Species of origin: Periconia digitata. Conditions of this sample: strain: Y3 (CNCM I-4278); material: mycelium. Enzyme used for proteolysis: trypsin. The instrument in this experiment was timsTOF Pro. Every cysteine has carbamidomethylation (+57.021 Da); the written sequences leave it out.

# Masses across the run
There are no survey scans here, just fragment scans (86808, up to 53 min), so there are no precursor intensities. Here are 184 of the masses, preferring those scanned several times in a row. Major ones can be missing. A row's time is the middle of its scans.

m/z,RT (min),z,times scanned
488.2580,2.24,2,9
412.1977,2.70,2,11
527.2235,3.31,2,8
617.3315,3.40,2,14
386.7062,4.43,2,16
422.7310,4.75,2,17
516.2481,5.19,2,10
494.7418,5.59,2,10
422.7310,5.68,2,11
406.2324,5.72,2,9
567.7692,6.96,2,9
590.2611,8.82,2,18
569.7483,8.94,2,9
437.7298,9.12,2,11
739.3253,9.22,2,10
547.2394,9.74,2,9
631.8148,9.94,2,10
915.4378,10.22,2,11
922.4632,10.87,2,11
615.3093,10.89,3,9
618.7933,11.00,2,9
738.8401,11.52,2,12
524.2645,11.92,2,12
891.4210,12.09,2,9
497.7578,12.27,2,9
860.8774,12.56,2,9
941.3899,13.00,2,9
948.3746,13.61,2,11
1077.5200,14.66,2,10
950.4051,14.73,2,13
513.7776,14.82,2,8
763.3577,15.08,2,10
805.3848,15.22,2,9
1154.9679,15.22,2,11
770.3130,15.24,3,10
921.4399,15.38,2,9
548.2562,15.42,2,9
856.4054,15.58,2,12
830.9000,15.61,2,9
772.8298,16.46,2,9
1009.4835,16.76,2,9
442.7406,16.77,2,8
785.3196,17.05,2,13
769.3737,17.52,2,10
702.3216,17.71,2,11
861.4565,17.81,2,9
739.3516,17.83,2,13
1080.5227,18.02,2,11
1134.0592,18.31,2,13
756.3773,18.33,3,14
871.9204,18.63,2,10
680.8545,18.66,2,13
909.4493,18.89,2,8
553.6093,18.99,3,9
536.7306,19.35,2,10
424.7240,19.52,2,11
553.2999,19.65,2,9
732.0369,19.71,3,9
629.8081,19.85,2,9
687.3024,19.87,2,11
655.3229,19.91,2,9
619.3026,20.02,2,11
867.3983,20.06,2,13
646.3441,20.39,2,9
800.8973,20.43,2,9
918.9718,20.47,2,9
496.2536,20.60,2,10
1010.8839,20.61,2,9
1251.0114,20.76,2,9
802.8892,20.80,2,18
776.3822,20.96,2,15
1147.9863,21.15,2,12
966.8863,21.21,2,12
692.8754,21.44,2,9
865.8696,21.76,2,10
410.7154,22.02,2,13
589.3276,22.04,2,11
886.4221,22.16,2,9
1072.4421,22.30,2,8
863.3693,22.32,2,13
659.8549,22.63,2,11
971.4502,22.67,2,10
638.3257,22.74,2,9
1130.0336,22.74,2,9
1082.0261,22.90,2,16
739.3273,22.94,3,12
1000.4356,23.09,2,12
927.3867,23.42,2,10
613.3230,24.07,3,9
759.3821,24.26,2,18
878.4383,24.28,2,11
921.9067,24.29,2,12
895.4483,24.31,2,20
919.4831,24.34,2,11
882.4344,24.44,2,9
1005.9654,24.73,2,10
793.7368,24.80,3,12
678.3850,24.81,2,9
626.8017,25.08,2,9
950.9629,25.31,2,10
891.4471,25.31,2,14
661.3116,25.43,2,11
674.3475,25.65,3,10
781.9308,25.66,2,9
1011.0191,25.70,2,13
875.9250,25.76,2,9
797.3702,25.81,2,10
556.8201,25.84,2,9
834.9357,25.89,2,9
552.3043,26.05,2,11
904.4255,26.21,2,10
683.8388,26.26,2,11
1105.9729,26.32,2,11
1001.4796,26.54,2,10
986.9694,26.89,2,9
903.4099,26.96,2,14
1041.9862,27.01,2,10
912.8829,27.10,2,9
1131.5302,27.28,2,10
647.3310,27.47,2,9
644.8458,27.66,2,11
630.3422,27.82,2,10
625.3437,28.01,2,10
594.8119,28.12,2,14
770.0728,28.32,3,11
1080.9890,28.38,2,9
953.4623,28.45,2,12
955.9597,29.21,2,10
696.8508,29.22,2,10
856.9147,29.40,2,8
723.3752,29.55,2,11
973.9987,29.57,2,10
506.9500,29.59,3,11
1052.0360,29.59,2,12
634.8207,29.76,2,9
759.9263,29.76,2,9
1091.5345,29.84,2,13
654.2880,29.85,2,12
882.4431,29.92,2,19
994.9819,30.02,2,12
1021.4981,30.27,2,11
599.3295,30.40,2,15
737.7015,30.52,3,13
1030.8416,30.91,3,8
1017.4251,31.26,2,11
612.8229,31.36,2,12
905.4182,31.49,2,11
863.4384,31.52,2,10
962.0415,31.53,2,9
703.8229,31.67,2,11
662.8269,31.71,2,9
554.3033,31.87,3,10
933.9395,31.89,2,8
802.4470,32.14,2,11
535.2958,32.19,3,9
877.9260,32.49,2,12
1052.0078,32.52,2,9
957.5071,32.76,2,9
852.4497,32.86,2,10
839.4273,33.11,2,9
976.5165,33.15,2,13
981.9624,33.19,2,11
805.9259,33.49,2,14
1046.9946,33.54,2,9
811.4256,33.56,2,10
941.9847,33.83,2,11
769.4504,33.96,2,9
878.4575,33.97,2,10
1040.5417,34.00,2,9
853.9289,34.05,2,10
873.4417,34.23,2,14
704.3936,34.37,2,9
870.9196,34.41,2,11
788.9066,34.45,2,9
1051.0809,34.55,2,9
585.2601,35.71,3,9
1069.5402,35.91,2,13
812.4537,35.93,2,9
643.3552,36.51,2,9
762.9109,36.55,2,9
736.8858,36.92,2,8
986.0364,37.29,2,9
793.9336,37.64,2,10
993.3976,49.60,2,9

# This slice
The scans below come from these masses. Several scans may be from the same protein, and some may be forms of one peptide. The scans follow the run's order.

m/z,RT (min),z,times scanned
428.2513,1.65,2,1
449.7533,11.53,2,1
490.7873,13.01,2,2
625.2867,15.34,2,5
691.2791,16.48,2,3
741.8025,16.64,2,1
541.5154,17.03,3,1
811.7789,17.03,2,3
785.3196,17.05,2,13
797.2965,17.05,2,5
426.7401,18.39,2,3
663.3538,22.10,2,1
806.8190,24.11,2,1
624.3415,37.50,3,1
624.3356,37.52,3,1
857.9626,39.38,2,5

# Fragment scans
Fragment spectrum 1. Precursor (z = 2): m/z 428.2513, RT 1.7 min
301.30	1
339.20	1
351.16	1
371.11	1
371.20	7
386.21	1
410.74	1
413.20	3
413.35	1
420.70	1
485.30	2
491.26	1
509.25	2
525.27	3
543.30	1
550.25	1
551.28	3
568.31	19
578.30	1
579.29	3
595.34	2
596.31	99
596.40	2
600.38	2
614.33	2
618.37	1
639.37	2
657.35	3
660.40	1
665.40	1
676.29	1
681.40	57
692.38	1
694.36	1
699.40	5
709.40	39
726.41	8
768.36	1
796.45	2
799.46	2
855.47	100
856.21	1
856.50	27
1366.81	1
Marked peaks:
m/z 485.30: y(5)
m/z 699.40: y(7)
m/z 371.20: b(3)
m/z 525.27: b(5)
m/z 596.31: b(6)
m/z 709.40: b(7)
m/z 578.30: b(6)-H2O
m/z 579.29: b(6)-NH3
m/z 568.31: a(6)
m/z 681.40: a(7)
m/z 339.20: int. GPAI
Candidate peptides:
* RVDGPAIK (likely)

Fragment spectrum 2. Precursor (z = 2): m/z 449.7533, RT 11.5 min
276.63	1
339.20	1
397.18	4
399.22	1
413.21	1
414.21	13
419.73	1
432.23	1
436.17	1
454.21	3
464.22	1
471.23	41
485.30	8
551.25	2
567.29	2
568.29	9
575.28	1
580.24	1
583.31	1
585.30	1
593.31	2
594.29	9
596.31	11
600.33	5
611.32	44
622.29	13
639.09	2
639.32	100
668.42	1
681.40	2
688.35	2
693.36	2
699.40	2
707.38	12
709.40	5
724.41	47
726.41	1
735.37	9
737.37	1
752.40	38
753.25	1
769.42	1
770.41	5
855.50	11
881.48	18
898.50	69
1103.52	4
Marked peaks:
m/z 485.30: y(5)
m/z 600.33: y(6)
m/z 699.40: y(7)
m/z 414.21: b(3)
m/z 471.23: b(4)
m/z 639.32: b(6)
m/z 752.40: b(7)
m/z 397.18: b(3)-NH3
m/z 551.25: b(5)-NH3
m/z 622.29: b(6)-NH3
m/z 735.37: b(7)-NH3
m/z 611.32: a(6)
m/z 724.41: a(7)
m/z 898.50: parent
m/z 339.20: int. GPAI
Candidate peptides:
* (carb)-RVDGPAIK (very likely)

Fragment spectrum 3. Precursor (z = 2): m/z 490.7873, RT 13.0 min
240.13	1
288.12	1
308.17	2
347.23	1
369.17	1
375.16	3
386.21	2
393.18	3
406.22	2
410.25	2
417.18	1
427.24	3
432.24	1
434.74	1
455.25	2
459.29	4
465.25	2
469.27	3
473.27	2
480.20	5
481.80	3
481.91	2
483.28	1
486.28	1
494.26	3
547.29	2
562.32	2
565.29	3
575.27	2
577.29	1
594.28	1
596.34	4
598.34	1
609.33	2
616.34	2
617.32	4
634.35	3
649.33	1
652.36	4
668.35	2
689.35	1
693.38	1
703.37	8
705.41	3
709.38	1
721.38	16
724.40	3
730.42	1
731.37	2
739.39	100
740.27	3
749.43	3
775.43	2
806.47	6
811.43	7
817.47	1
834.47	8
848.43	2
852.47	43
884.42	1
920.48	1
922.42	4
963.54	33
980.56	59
Marked peaks:
m/z 347.23: y(3)
m/z 652.36: y(6)
m/z 739.39: y(7)
m/z 852.47: y(8)
m/z 634.35: b(6)
m/z 721.38: b(7)
m/z 834.47: b(8)
m/z 469.27: b(5)-H2O
m/z 616.34: b(6)-H2O
m/z 617.32: b(6)-NH3
m/z 703.37: b(7)-H2O
m/z 806.47: a(8)
m/z 393.18: int. SGTF
Candidate peptides:
* KISGTFSIK (near certain)

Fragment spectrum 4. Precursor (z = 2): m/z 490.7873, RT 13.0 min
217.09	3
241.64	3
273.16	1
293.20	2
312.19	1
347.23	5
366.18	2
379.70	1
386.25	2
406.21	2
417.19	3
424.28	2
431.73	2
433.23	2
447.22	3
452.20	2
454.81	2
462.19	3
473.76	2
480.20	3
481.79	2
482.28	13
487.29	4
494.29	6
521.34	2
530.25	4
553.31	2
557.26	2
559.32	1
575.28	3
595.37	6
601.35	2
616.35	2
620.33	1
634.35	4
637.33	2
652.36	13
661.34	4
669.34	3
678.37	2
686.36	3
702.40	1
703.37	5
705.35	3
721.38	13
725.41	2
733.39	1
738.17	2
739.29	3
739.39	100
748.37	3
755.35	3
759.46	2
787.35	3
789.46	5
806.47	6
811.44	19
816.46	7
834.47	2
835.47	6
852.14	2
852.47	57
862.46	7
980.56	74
Same precursor as scan 3 and at about the same time. Shared peaks include that scan's b(6), b(7), b(8), y(3), y(6), y(7) and y(8).
Marked peaks:
m/z 347.23: y(3)
m/z 494.29: y(4)
m/z 652.36: y(6)
m/z 739.39: y(7)
m/z 852.47: y(8)
m/z 487.29: b(5)
m/z 634.35: b(6)
m/z 721.38: b(7)
m/z 834.47: b(8)
m/z 312.19: b(3)-NH3
m/z 616.35: b(6)-H2O
m/z 703.37: b(7)-H2O
m/z 816.46: b(8)-H2O
m/z 806.47: a(8)
m/z 481.79: parent-H2O(2+)
m/z 482.28: parent-NH3(2+)
m/z 980.56: parent
Candidate peptides:
* KISGTFSIK (near certain)

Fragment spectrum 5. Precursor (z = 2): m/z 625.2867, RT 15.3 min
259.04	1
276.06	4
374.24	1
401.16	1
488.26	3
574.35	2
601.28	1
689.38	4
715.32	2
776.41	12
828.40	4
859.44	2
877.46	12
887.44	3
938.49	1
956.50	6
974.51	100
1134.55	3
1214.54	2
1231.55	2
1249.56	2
Marked peaks:
m/z 374.24: y(3)
m/z 574.35: y(5)
m/z 689.38: y(6)
m/z 776.41: y(7)
m/z 877.46: y(8)
m/z 974.51: y(9)
m/z 276.06: b(2)
m/z 859.44: y(8)-H2O
m/z 956.50: y(9)-H2O
m/z 1249.56: parent
m/z 401.16: int. PTSD
m/z 601.28: int. PTSDTV
Candidate peptides:
* DCPTSDTVNIK (near certain)

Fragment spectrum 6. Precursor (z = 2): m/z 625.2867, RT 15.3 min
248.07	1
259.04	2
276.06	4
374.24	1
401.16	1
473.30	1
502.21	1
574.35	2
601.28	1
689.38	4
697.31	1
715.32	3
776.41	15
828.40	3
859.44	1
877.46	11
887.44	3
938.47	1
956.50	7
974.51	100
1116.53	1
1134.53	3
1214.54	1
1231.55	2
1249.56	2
The same precursor as scan 5 and at about the same time. Shared peaks include that scan's b(2), y(3), y(5), y(6), y(7), y(8) and y(9).
Marked peaks:
m/z 374.24: y(3)
m/z 473.30: y(4)
m/z 574.35: y(5)
m/z 689.38: y(6)
m/z 776.41: y(7)
m/z 877.46: y(8)
m/z 974.51: y(9)
m/z 1134.53: y(10)
m/z 276.06: b(2)
m/z 859.44: y(8)-H2O
m/z 956.50: y(9)-H2O
m/z 1116.53: y(10)-H2O
m/z 248.07: a(2)
m/z 1249.56: parent
m/z 401.16: int. PTSD
m/z 502.21: int. PTSDT
m/z 601.28: int. PTSDTV
Candidate peptides:
* DCPTSDTVNIK (near certain)

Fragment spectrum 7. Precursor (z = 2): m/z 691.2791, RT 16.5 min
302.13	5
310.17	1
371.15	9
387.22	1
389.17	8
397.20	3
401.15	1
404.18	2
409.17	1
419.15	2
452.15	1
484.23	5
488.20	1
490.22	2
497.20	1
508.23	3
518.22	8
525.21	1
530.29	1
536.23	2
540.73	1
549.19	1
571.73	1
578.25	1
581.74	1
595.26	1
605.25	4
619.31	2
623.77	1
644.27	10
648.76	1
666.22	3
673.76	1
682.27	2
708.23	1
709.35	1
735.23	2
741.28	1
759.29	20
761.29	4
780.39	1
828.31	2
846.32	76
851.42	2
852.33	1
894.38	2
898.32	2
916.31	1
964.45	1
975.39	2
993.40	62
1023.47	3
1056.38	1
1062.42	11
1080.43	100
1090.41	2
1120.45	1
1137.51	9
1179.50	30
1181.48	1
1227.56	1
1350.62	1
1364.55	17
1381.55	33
Marked peaks:
m/z 310.17: y(2)
m/z 397.20: y(3)
m/z 484.23: y(4)
m/z 644.27: y(5)
m/z 759.29: y(6)
m/z 846.32: y(7)
m/z 993.40: y(8)
m/z 497.20: y(8)(2+)
m/z 1080.43: y(9)
m/z 1179.50: y(10)
m/z 302.13: b(3)
m/z 389.17: b(4)
m/z 536.23: b(5)
m/z 898.32: b(8)
m/z 741.28: y(6)-H2O
m/z 828.31: y(7)-H2O
m/z 975.39: y(8)-H2O
m/z 488.20: y(8)-H2O(2+)
m/z 1062.42: y(9)-H2O
m/z 581.74: y(10)-NH3(2+)
m/z 371.15: b(4)-H2O
m/z 518.22: b(5)-H2O
m/z 605.25: b(6)-H2O
m/z 682.27: parent-H2O(2+)
m/z 1381.55: parent
Candidate peptides:
* SDVSFSDCSSYK (near certain)

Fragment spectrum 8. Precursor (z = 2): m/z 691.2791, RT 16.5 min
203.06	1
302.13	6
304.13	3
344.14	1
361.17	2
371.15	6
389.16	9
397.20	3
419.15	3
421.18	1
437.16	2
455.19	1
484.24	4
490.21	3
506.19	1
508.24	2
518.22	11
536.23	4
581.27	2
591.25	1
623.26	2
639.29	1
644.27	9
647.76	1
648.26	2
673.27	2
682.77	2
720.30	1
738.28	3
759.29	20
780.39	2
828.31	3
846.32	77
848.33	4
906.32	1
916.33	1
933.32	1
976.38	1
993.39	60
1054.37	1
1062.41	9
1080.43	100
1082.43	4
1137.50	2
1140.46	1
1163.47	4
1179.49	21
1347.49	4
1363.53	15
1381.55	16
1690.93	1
The same precursor as scan 7 and at about the same time. Shared peaks include that scan's y(3), y(4), y(5), y(6), y(7), y(8), y(9) and y(10).
Marked peaks:
m/z 397.20: y(3)
m/z 484.24: y(4)
m/z 644.27: y(5)
m/z 759.29: y(6)
m/z 846.32: y(7)
m/z 993.39: y(8)
m/z 1080.43: y(9)
m/z 1179.49: y(10)
m/z 647.76: y(11)(2+)
m/z 203.06: b(2)
m/z 302.13: b(3)
m/z 389.16: b(4)
m/z 536.23: b(5)
m/z 623.26: b(6)
m/z 828.31: y(7)-H2O
m/z 1062.41: y(9)-H2O
m/z 371.15: b(4)-H2O
m/z 518.22: b(5)-H2O
m/z 1054.37: b(10)-H2O
m/z 361.17: a(4)
m/z 508.24: a(5)
m/z 682.77: parent-NH3(2+)
m/z 1381.55: parent
Candidate peptides:
* SDVSFSDCSSYK (near certain)

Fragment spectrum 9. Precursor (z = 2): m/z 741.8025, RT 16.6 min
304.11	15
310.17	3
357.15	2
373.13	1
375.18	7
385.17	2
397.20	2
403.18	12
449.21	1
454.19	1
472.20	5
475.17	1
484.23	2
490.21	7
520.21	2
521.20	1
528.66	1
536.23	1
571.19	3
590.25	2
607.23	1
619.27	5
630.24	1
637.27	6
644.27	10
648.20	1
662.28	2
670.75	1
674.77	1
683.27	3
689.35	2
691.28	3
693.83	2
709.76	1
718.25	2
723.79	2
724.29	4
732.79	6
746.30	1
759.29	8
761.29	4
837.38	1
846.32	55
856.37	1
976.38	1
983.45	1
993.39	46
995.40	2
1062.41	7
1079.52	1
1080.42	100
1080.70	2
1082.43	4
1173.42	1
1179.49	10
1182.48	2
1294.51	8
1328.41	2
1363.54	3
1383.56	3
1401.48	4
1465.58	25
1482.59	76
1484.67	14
Compared with scan 7, this peptide measures about 101.05 Da heavier. Shared peaks include scan 7's y(3), y(4), y(5), y(6), y(7), y(8), y(9) and y(10). Moved by the same mass: scan 7's b(3) to 403.18 (b(4) here), b(4) to 490.21 (b(5) here), b(5) to 637.27 (b(6) here).
Marked peaks:
m/z 310.17: y(2)
m/z 397.20: y(3)
m/z 484.23: y(4)
m/z 644.27: y(5)
m/z 759.29: y(6)
m/z 846.32: y(7)
m/z 993.39: y(8)
m/z 1080.42: y(9)
m/z 1179.49: y(10)
m/z 590.25: y(10)(2+)
m/z 1294.51: y(11)
m/z 691.28: y(12)(2+)
m/z 304.11: b(3)
m/z 403.18: b(4)
m/z 490.21: b(5)
m/z 637.27: b(6)
m/z 1173.42: b(11)
m/z 1062.41: y(9)-H2O
m/z 1363.54: y(12)-H2O
m/z 385.17: b(4)-H2O
m/z 472.20: b(5)-H2O
m/z 619.27: b(6)-H2O
m/z 375.18: a(4)
m/z 732.79: parent-H2O(2+)
m/z 1482.59: parent
Candidate peptides:
* TSDVSFSDCSSYK (near certain)

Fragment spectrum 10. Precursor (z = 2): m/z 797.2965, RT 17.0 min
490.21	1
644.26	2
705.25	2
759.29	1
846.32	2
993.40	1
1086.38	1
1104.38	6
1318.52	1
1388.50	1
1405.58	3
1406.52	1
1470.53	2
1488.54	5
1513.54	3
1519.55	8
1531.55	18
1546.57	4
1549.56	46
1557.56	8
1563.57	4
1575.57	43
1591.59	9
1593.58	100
Marked peaks: no ion series assigned
Candidate peptides: none found

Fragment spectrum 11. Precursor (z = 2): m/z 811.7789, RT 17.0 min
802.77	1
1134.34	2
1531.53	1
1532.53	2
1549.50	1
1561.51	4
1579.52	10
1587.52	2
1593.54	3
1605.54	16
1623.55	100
Marked peaks:
m/z 802.77: parent-H2O(2+)
Candidate peptides:
* STSDVSFSDCSSYK and an iron(III) ion in place of three protons (+52.911 Da), position not fixed by the fragments (long shot)

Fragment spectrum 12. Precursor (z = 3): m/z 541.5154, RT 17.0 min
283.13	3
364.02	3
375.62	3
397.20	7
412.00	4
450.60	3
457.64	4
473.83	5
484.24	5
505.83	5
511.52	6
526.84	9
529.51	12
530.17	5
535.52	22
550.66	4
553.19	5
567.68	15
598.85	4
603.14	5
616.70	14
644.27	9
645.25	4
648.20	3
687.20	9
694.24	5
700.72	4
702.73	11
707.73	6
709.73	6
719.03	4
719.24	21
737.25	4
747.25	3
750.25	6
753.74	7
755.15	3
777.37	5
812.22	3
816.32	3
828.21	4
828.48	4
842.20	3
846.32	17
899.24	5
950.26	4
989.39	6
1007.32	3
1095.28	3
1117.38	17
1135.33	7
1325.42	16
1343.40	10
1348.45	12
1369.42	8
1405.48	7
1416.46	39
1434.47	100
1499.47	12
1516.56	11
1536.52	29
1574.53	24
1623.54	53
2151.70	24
Marked peaks:
m/z 484.24: y(4)
m/z 644.27: y(5)
m/z 812.22: y(6)
m/z 899.24: y(7)
m/z 616.70: y(10)(2+)
m/z 1434.47: y(12)
m/z 1416.46: y(12)-H2O
m/z 535.52: parent-H2O(3+)
Candidate peptides:
* STSDVSFSDCSSYK with an iron(III) ion in place of three protons (+52.911 Da) (unlocalised) (toss-up)

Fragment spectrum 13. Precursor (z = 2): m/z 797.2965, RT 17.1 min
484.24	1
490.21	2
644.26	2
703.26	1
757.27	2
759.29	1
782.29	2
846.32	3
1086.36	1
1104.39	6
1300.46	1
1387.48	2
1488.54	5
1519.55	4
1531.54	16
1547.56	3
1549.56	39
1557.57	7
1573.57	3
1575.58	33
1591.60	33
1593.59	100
Marked peaks: no ion series assigned
Candidate peptides: unknown

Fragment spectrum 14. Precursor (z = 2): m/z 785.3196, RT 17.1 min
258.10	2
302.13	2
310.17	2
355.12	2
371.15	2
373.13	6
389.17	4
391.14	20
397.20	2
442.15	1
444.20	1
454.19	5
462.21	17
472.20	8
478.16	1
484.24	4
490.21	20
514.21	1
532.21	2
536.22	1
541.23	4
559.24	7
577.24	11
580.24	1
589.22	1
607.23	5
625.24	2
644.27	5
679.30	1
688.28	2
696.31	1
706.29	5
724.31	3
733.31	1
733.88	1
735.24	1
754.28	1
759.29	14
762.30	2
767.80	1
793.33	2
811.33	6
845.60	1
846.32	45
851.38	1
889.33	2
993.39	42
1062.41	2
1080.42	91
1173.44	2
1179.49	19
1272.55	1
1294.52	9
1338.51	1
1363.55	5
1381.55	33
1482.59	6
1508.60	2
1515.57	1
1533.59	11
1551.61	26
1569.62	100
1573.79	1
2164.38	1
Relative to scan 9, this peptide measures about 87.03 Da heavier. Recurring here: that scan's y(4), y(5), y(6), y(7), y(8), y(9), y(10) and y(11). Shifted by that mass: scan 9's b(3) to 391.14 (b(4) here), b(4) to 490.21 (b(5) here), b(5) to 577.24 (b(6) here), b(6) to 724.31 (b(7) here).
Marked peaks:
m/z 310.17: y(2)
m/z 397.20: y(3)
m/z 484.24: y(4)
m/z 644.27: y(5)
m/z 759.29: y(6)
m/z 846.32: y(7)
m/z 993.39: y(8)
m/z 1080.42: y(9)
m/z 1179.49: y(10)
m/z 1294.52: y(11)
m/z 1381.55: y(12)
m/z 1482.59: y(13)
m/z 391.14: b(4)
m/z 490.21: b(5)
m/z 577.24: b(6)
m/z 724.31: b(7)
m/z 811.33: b(8)
m/z 1173.44: b(11)
m/z 1062.41: y(9)-H2O
m/z 1363.55: y(12)-H2O
m/z 258.10: b(3)-H2O
m/z 373.13: b(4)-H2O
m/z 472.20: b(5)-H2O
m/z 559.24: b(6)-H2O
m/z 706.29: b(7)-H2O
m/z 793.33: b(8)-H2O
m/z 462.21: a(5)
m/z 696.31: a(7)
m/z 1569.62: parent
m/z 302.13: int. SDV
m/z 389.17: int. SDVS
Candidate peptides:
* STSDVSFSDCSSYK (near certain)

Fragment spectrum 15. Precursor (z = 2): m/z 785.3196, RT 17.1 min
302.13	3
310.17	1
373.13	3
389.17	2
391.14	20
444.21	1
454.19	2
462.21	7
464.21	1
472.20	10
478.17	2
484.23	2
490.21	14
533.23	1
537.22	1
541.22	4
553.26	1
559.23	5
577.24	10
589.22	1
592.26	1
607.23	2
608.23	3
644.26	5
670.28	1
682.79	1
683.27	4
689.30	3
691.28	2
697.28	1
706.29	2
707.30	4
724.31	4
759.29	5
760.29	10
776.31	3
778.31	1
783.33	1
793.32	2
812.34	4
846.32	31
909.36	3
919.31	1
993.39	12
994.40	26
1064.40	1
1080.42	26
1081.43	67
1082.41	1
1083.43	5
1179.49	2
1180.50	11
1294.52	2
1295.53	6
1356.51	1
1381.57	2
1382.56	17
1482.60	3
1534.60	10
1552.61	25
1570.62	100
Same precursor as scan 14 and at about the same time. Shared peaks include that scan's y(5), y(6), y(7), y(8), y(9), y(10), y(11) and y(13).
Marked peaks:
m/z 310.17: y(2)
m/z 644.26: y(5)
m/z 759.29: y(6)
m/z 846.32: y(7)
m/z 993.39: y(8)
m/z 1080.42: y(9)
m/z 1179.49: y(10)
m/z 1294.52: y(11)
m/z 691.28: y(12)(2+)
m/z 1482.60: y(13)
m/z 391.14: b(4)
m/z 490.21: b(5)
m/z 577.24: b(6)
m/z 724.31: b(7)
m/z 373.13: b(4)-H2O
m/z 472.20: b(5)-H2O
m/z 559.23: b(6)-H2O
m/z 706.29: b(7)-H2O
m/z 793.32: b(8)-H2O
m/z 462.21: a(5)
m/z 776.31: parent-H2O(2+)
m/z 302.13: int. SDV
m/z 389.17: int. SDVS
Candidate peptides:
* STSDVSFSDCSSYK (near certain)

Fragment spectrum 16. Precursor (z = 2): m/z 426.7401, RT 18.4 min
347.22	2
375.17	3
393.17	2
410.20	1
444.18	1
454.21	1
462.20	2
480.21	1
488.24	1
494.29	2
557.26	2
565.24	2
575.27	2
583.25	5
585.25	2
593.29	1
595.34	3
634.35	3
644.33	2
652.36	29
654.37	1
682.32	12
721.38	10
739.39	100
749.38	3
Against scan 3, this peptide measures about 128.09 Da lighter. Recurring here: scan 3's y(6) and y(7). Shifted by that mass: that scan's b(7) to 593.29 (b(6) here).
Marked peaks:
m/z 494.29: y(4)
m/z 595.34: y(5)
m/z 652.36: y(6)
m/z 739.39: y(7)
m/z 593.29: b(6)
m/z 634.35: y(6)-H2O
m/z 721.38: y(7)-H2O
m/z 488.24: b(5)-H2O
m/z 575.27: b(6)-H2O
m/z 393.17: int. SGTF
Candidate peptides:
* ISGTFSIK (near certain)

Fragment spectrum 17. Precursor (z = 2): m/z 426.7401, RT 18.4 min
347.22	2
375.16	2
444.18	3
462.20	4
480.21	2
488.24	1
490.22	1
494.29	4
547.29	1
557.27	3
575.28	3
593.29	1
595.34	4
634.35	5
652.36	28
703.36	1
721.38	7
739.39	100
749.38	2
The same precursor as scan 16 and at about the same time. Recurring here: scan 16's b(6), y(4), y(5), y(6) and y(7).
Marked peaks:
m/z 347.22: y(3)
m/z 494.29: y(4)
m/z 595.34: y(5)
m/z 652.36: y(6)
m/z 739.39: y(7)
m/z 593.29: b(6)
m/z 634.35: y(6)-H2O
m/z 721.38: y(7)-H2O
m/z 488.24: b(5)-H2O
m/z 575.28: b(6)-H2O
Candidate peptides:
* ISGTFSIK (near certain)

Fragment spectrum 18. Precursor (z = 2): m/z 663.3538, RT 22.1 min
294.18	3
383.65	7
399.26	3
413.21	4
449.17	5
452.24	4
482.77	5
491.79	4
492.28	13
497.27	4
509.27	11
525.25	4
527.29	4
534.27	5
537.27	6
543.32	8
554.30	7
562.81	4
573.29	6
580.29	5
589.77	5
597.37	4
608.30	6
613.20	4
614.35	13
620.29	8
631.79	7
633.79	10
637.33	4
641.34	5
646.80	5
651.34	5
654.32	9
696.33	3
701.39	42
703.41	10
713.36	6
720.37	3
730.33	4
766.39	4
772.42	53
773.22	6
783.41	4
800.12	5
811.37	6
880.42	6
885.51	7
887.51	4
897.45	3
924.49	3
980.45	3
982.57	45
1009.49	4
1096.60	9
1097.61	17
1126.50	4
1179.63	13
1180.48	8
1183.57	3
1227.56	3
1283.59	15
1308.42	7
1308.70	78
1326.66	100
Marked peaks: no ion series assigned
Candidate peptides: no peptide assigned

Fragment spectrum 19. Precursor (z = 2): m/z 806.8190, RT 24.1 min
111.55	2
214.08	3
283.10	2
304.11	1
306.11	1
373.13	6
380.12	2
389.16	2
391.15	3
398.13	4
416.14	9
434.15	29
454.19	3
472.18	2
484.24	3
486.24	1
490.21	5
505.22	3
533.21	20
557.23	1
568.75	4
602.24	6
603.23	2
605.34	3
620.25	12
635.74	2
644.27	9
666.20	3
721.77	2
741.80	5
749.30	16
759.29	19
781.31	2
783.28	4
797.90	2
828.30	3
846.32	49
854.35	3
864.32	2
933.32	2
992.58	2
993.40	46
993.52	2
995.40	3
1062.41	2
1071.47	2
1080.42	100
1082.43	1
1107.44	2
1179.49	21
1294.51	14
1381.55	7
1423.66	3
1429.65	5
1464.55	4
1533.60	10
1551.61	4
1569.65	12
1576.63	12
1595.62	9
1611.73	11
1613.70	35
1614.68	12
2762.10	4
Compared with scan 14, the neutral mass is about 43.00 Da heavier. The peaks in common include that scan's y(5), y(6), y(7), y(8), y(9), y(10), y(11) and y(12). Shifted by that mass: that scan's b(4) to 434.15, b(5) to 533.21, b(6) to 620.25.
Marked peaks:
m/z 484.24: y(4)
m/z 644.27: y(5)
m/z 759.29: y(6)
m/z 846.32: y(7)
m/z 993.40: y(8)
m/z 1080.42: y(9)
m/z 1179.49: y(10)
m/z 1294.51: y(11)
m/z 1381.55: y(12)
m/z 741.80: y(13)(2+)
m/z 434.15: b(4)
m/z 533.21: b(5)
m/z 620.25: b(6)
m/z 854.35: b(8)
m/z 828.30: y(7)-H2O
m/z 1062.41: y(9)-H2O
m/z 416.14: b(4)-H2O
m/z 602.24: b(6)-H2O
m/z 749.30: b(7)-H2O
m/z 304.11: int. TSD
Candidate peptides:
* (carb)-STSDVSFSDCSSYK (very likely)

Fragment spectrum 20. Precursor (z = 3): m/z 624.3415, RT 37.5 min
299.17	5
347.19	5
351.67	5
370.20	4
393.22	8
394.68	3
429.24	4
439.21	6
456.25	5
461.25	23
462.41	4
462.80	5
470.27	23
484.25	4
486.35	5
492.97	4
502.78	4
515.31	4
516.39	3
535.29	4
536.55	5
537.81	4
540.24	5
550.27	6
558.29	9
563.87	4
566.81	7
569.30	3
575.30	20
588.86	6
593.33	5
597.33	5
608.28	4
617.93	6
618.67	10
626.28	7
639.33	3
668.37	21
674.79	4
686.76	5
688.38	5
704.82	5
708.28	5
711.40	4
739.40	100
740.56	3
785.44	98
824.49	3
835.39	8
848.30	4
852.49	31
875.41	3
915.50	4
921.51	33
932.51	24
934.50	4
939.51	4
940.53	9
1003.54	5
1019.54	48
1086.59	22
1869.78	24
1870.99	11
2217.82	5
Marked peaks:
m/z 347.19: y(3)
m/z 575.30: y(5)
m/z 688.38: y(6)
m/z 785.44: y(7)
m/z 393.22: y(7)(2+)
m/z 932.51: y(8)
m/z 1019.54: y(9)
m/z 566.81: y(10)(2+)
m/z 484.25: b(4)
m/z 597.33: b(5)
m/z 299.17: b(5)(2+)
m/z 668.37: b(6)
m/z 739.40: b(7)
m/z 370.20: b(7)(2+)
m/z 852.49: b(8)
m/z 939.51: b(9)
m/z 470.27: b(9)(2+)
m/z 1086.59: b(10)
m/z 915.50: y(8)-NH3
m/z 558.29: y(10)-NH3(2+)
m/z 593.33: y(11)-H2O(2+)
m/z 921.51: b(9)-H2O
m/z 461.25: b(9)-H2O(2+)
m/z 535.29: b(10)-NH3(2+)
m/z 456.25: a(4)
m/z 824.49: a(8)
m/z 618.67: parent-NH3(3+)
m/z 639.33: int. PLLDEA
Candidate peptides:
* RTPELAALSFPLLDEAK (near certain)

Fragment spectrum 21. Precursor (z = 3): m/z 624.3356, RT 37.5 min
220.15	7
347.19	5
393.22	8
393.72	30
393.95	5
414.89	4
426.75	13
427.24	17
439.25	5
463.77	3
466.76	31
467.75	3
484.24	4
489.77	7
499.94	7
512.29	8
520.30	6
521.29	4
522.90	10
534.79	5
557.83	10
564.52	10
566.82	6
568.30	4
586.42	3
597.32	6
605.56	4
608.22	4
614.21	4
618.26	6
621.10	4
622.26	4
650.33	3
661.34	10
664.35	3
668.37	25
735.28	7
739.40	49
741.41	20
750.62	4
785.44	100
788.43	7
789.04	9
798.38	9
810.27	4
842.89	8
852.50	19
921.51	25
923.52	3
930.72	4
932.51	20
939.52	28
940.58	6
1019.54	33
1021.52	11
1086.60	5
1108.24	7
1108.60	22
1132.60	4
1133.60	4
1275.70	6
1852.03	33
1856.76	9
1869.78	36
The same precursor as scan 20 and at about the same time. Shared peaks include that scan's b(9), b(10), y(3), y(7), y(7)(2+), y(8), y(9) and y(10)(2+).
Marked peaks:
m/z 347.19: y(3)
m/z 785.44: y(7)
m/z 393.22: y(7)(2+)
m/z 932.51: y(8)
m/z 466.76: y(8)(2+)
m/z 1019.54: y(9)
m/z 1132.60: y(10)
m/z 566.82: y(10)(2+)
m/z 484.24: b(4)
m/z 597.32: b(5)
m/z 668.37: b(6)
m/z 739.40: b(7)
m/z 852.50: b(8)
m/z 426.75: b(8)(2+)
m/z 939.52: b(9)
m/z 1086.60: b(10)
m/z 921.51: b(9)-H2O
m/z 534.79: b(10)-H2O(2+)
m/z 439.25: int. PLLD
m/z 1133.60: y(10)+i
Candidate peptides:
* RTPELAALSFPLLDEAK (very likely)

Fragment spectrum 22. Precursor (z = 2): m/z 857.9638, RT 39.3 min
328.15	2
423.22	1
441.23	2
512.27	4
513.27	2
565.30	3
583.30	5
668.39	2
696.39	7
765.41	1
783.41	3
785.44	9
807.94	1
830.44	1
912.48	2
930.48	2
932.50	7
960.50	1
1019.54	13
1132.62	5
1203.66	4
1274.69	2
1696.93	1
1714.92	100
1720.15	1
Against scan 21, the neutral mass is about 156.07 Da lighter. Shared peaks include scan 21's y(7), y(8), y(9) and y(10).
Marked peaks:
m/z 785.44: y(7)
m/z 932.50: y(8)
m/z 1019.54: y(9)
m/z 1132.62: y(10)
m/z 1203.66: y(11)
m/z 1274.69: y(12)
m/z 328.15: b(3)
m/z 441.23: b(4)
m/z 512.27: b(5)
m/z 583.30: b(6)
m/z 696.39: b(7)
m/z 783.41: b(8)
m/z 930.48: b(9)
m/z 423.22: b(4)-H2O
m/z 565.30: b(6)-H2O
m/z 765.41: b(8)-H2O
m/z 912.48: b(9)-H2O
m/z 668.39: a(7)
m/z 1714.92: parent
Candidate peptides:
* TPELAALSFPLLDEAK (very likely)

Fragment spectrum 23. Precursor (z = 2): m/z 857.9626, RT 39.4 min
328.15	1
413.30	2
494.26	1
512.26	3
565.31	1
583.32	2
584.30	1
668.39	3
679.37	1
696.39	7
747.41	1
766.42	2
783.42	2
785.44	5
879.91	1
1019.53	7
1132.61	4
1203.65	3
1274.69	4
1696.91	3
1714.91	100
The same precursor as scan 22 and at about the same time. Recurring here: that scan's b(5), b(7), b(8), y(7), y(9), y(10), y(11) and y(12).
Marked peaks:
m/z 785.44: y(7)
m/z 1019.53: y(9)
m/z 1132.61: y(10)
m/z 1203.65: y(11)
m/z 1274.69: y(12)
m/z 328.15: b(3)
m/z 512.26: b(5)
m/z 583.32: b(6)
m/z 696.39: b(7)
m/z 783.42: b(8)
m/z 494.26: b(5)-H2O
m/z 668.39: a(7)
m/z 1714.91: parent
Candidate peptides:
* TPELAALSFPLLDEAK (very likely)

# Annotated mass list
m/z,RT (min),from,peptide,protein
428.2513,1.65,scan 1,RVDGPAIK (uncertain),"Uncharacterized protein (A0A9W4XRT3), if the peptide is right"
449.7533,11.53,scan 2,(carb)-RVDGPAIK,Uncharacterized protein (A0A9W4XRT3)
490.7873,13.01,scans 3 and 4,KISGTFSIK,Uncharacterized protein (A0A9W4XRT3)
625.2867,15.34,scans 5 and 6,DCPTSDTVNIK,Uncharacterized protein (A0A9W4XRT3)
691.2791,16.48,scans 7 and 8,SDVSFSDCSSYK,Uncharacterized protein (A0A9W4XRT3)
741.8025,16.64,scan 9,TSDVSFSDCSSYK,Uncharacterized protein (A0A9W4XRT3)
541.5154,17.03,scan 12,STSDVSFSDCSSYK + an iron(III) ion in place of three protons (+52.911 Da) (site open) (only a guess),"Uncharacterized protein (A0A9W4XRT3), if the peptide is right"
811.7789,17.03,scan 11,STSDVSFSDCSSYK with an iron(III) ion in place of three protons (+52.911 Da) (unlocalised) (only a guess),"Uncharacterized protein (A0A9W4XRT3), if the peptide is right"
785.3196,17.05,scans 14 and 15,STSDVSFSDCSSYK,Uncharacterized protein (A0A9W4XRT3)
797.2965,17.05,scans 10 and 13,no label,-
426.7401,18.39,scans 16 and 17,ISGTFSIK,Uncharacterized protein (A0A9W4XRT3)
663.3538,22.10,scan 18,no label,-
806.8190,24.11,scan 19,(carb)-STSDVSFSDCSSYK,Uncharacterized protein (A0A9W4XRT3)
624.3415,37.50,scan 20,RTPELAALSFPLLDEAK,Uncharacterized protein (A0A9W4XRT3)
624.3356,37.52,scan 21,RTPELAALSFPLLDEAK,Uncharacterized protein (A0A9W4XRT3)
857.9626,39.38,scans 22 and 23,TPELAALSFPLLDEAK,Uncharacterized protein (A0A9W4XRT3)

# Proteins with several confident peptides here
- Scans 2, 3, 4, 5, 6, 7, 8, 9, 14, 15, 16, 17, 19, 20, 21, 22 and 23: 9 peptides of Uncharacterized protein (PDIGIT_LOCUS11428, A0A9W4XRT3). These scans cover residues 20-44 and 80-113 of its 394 residues. Scans 1, 11 and 12 may belong here too.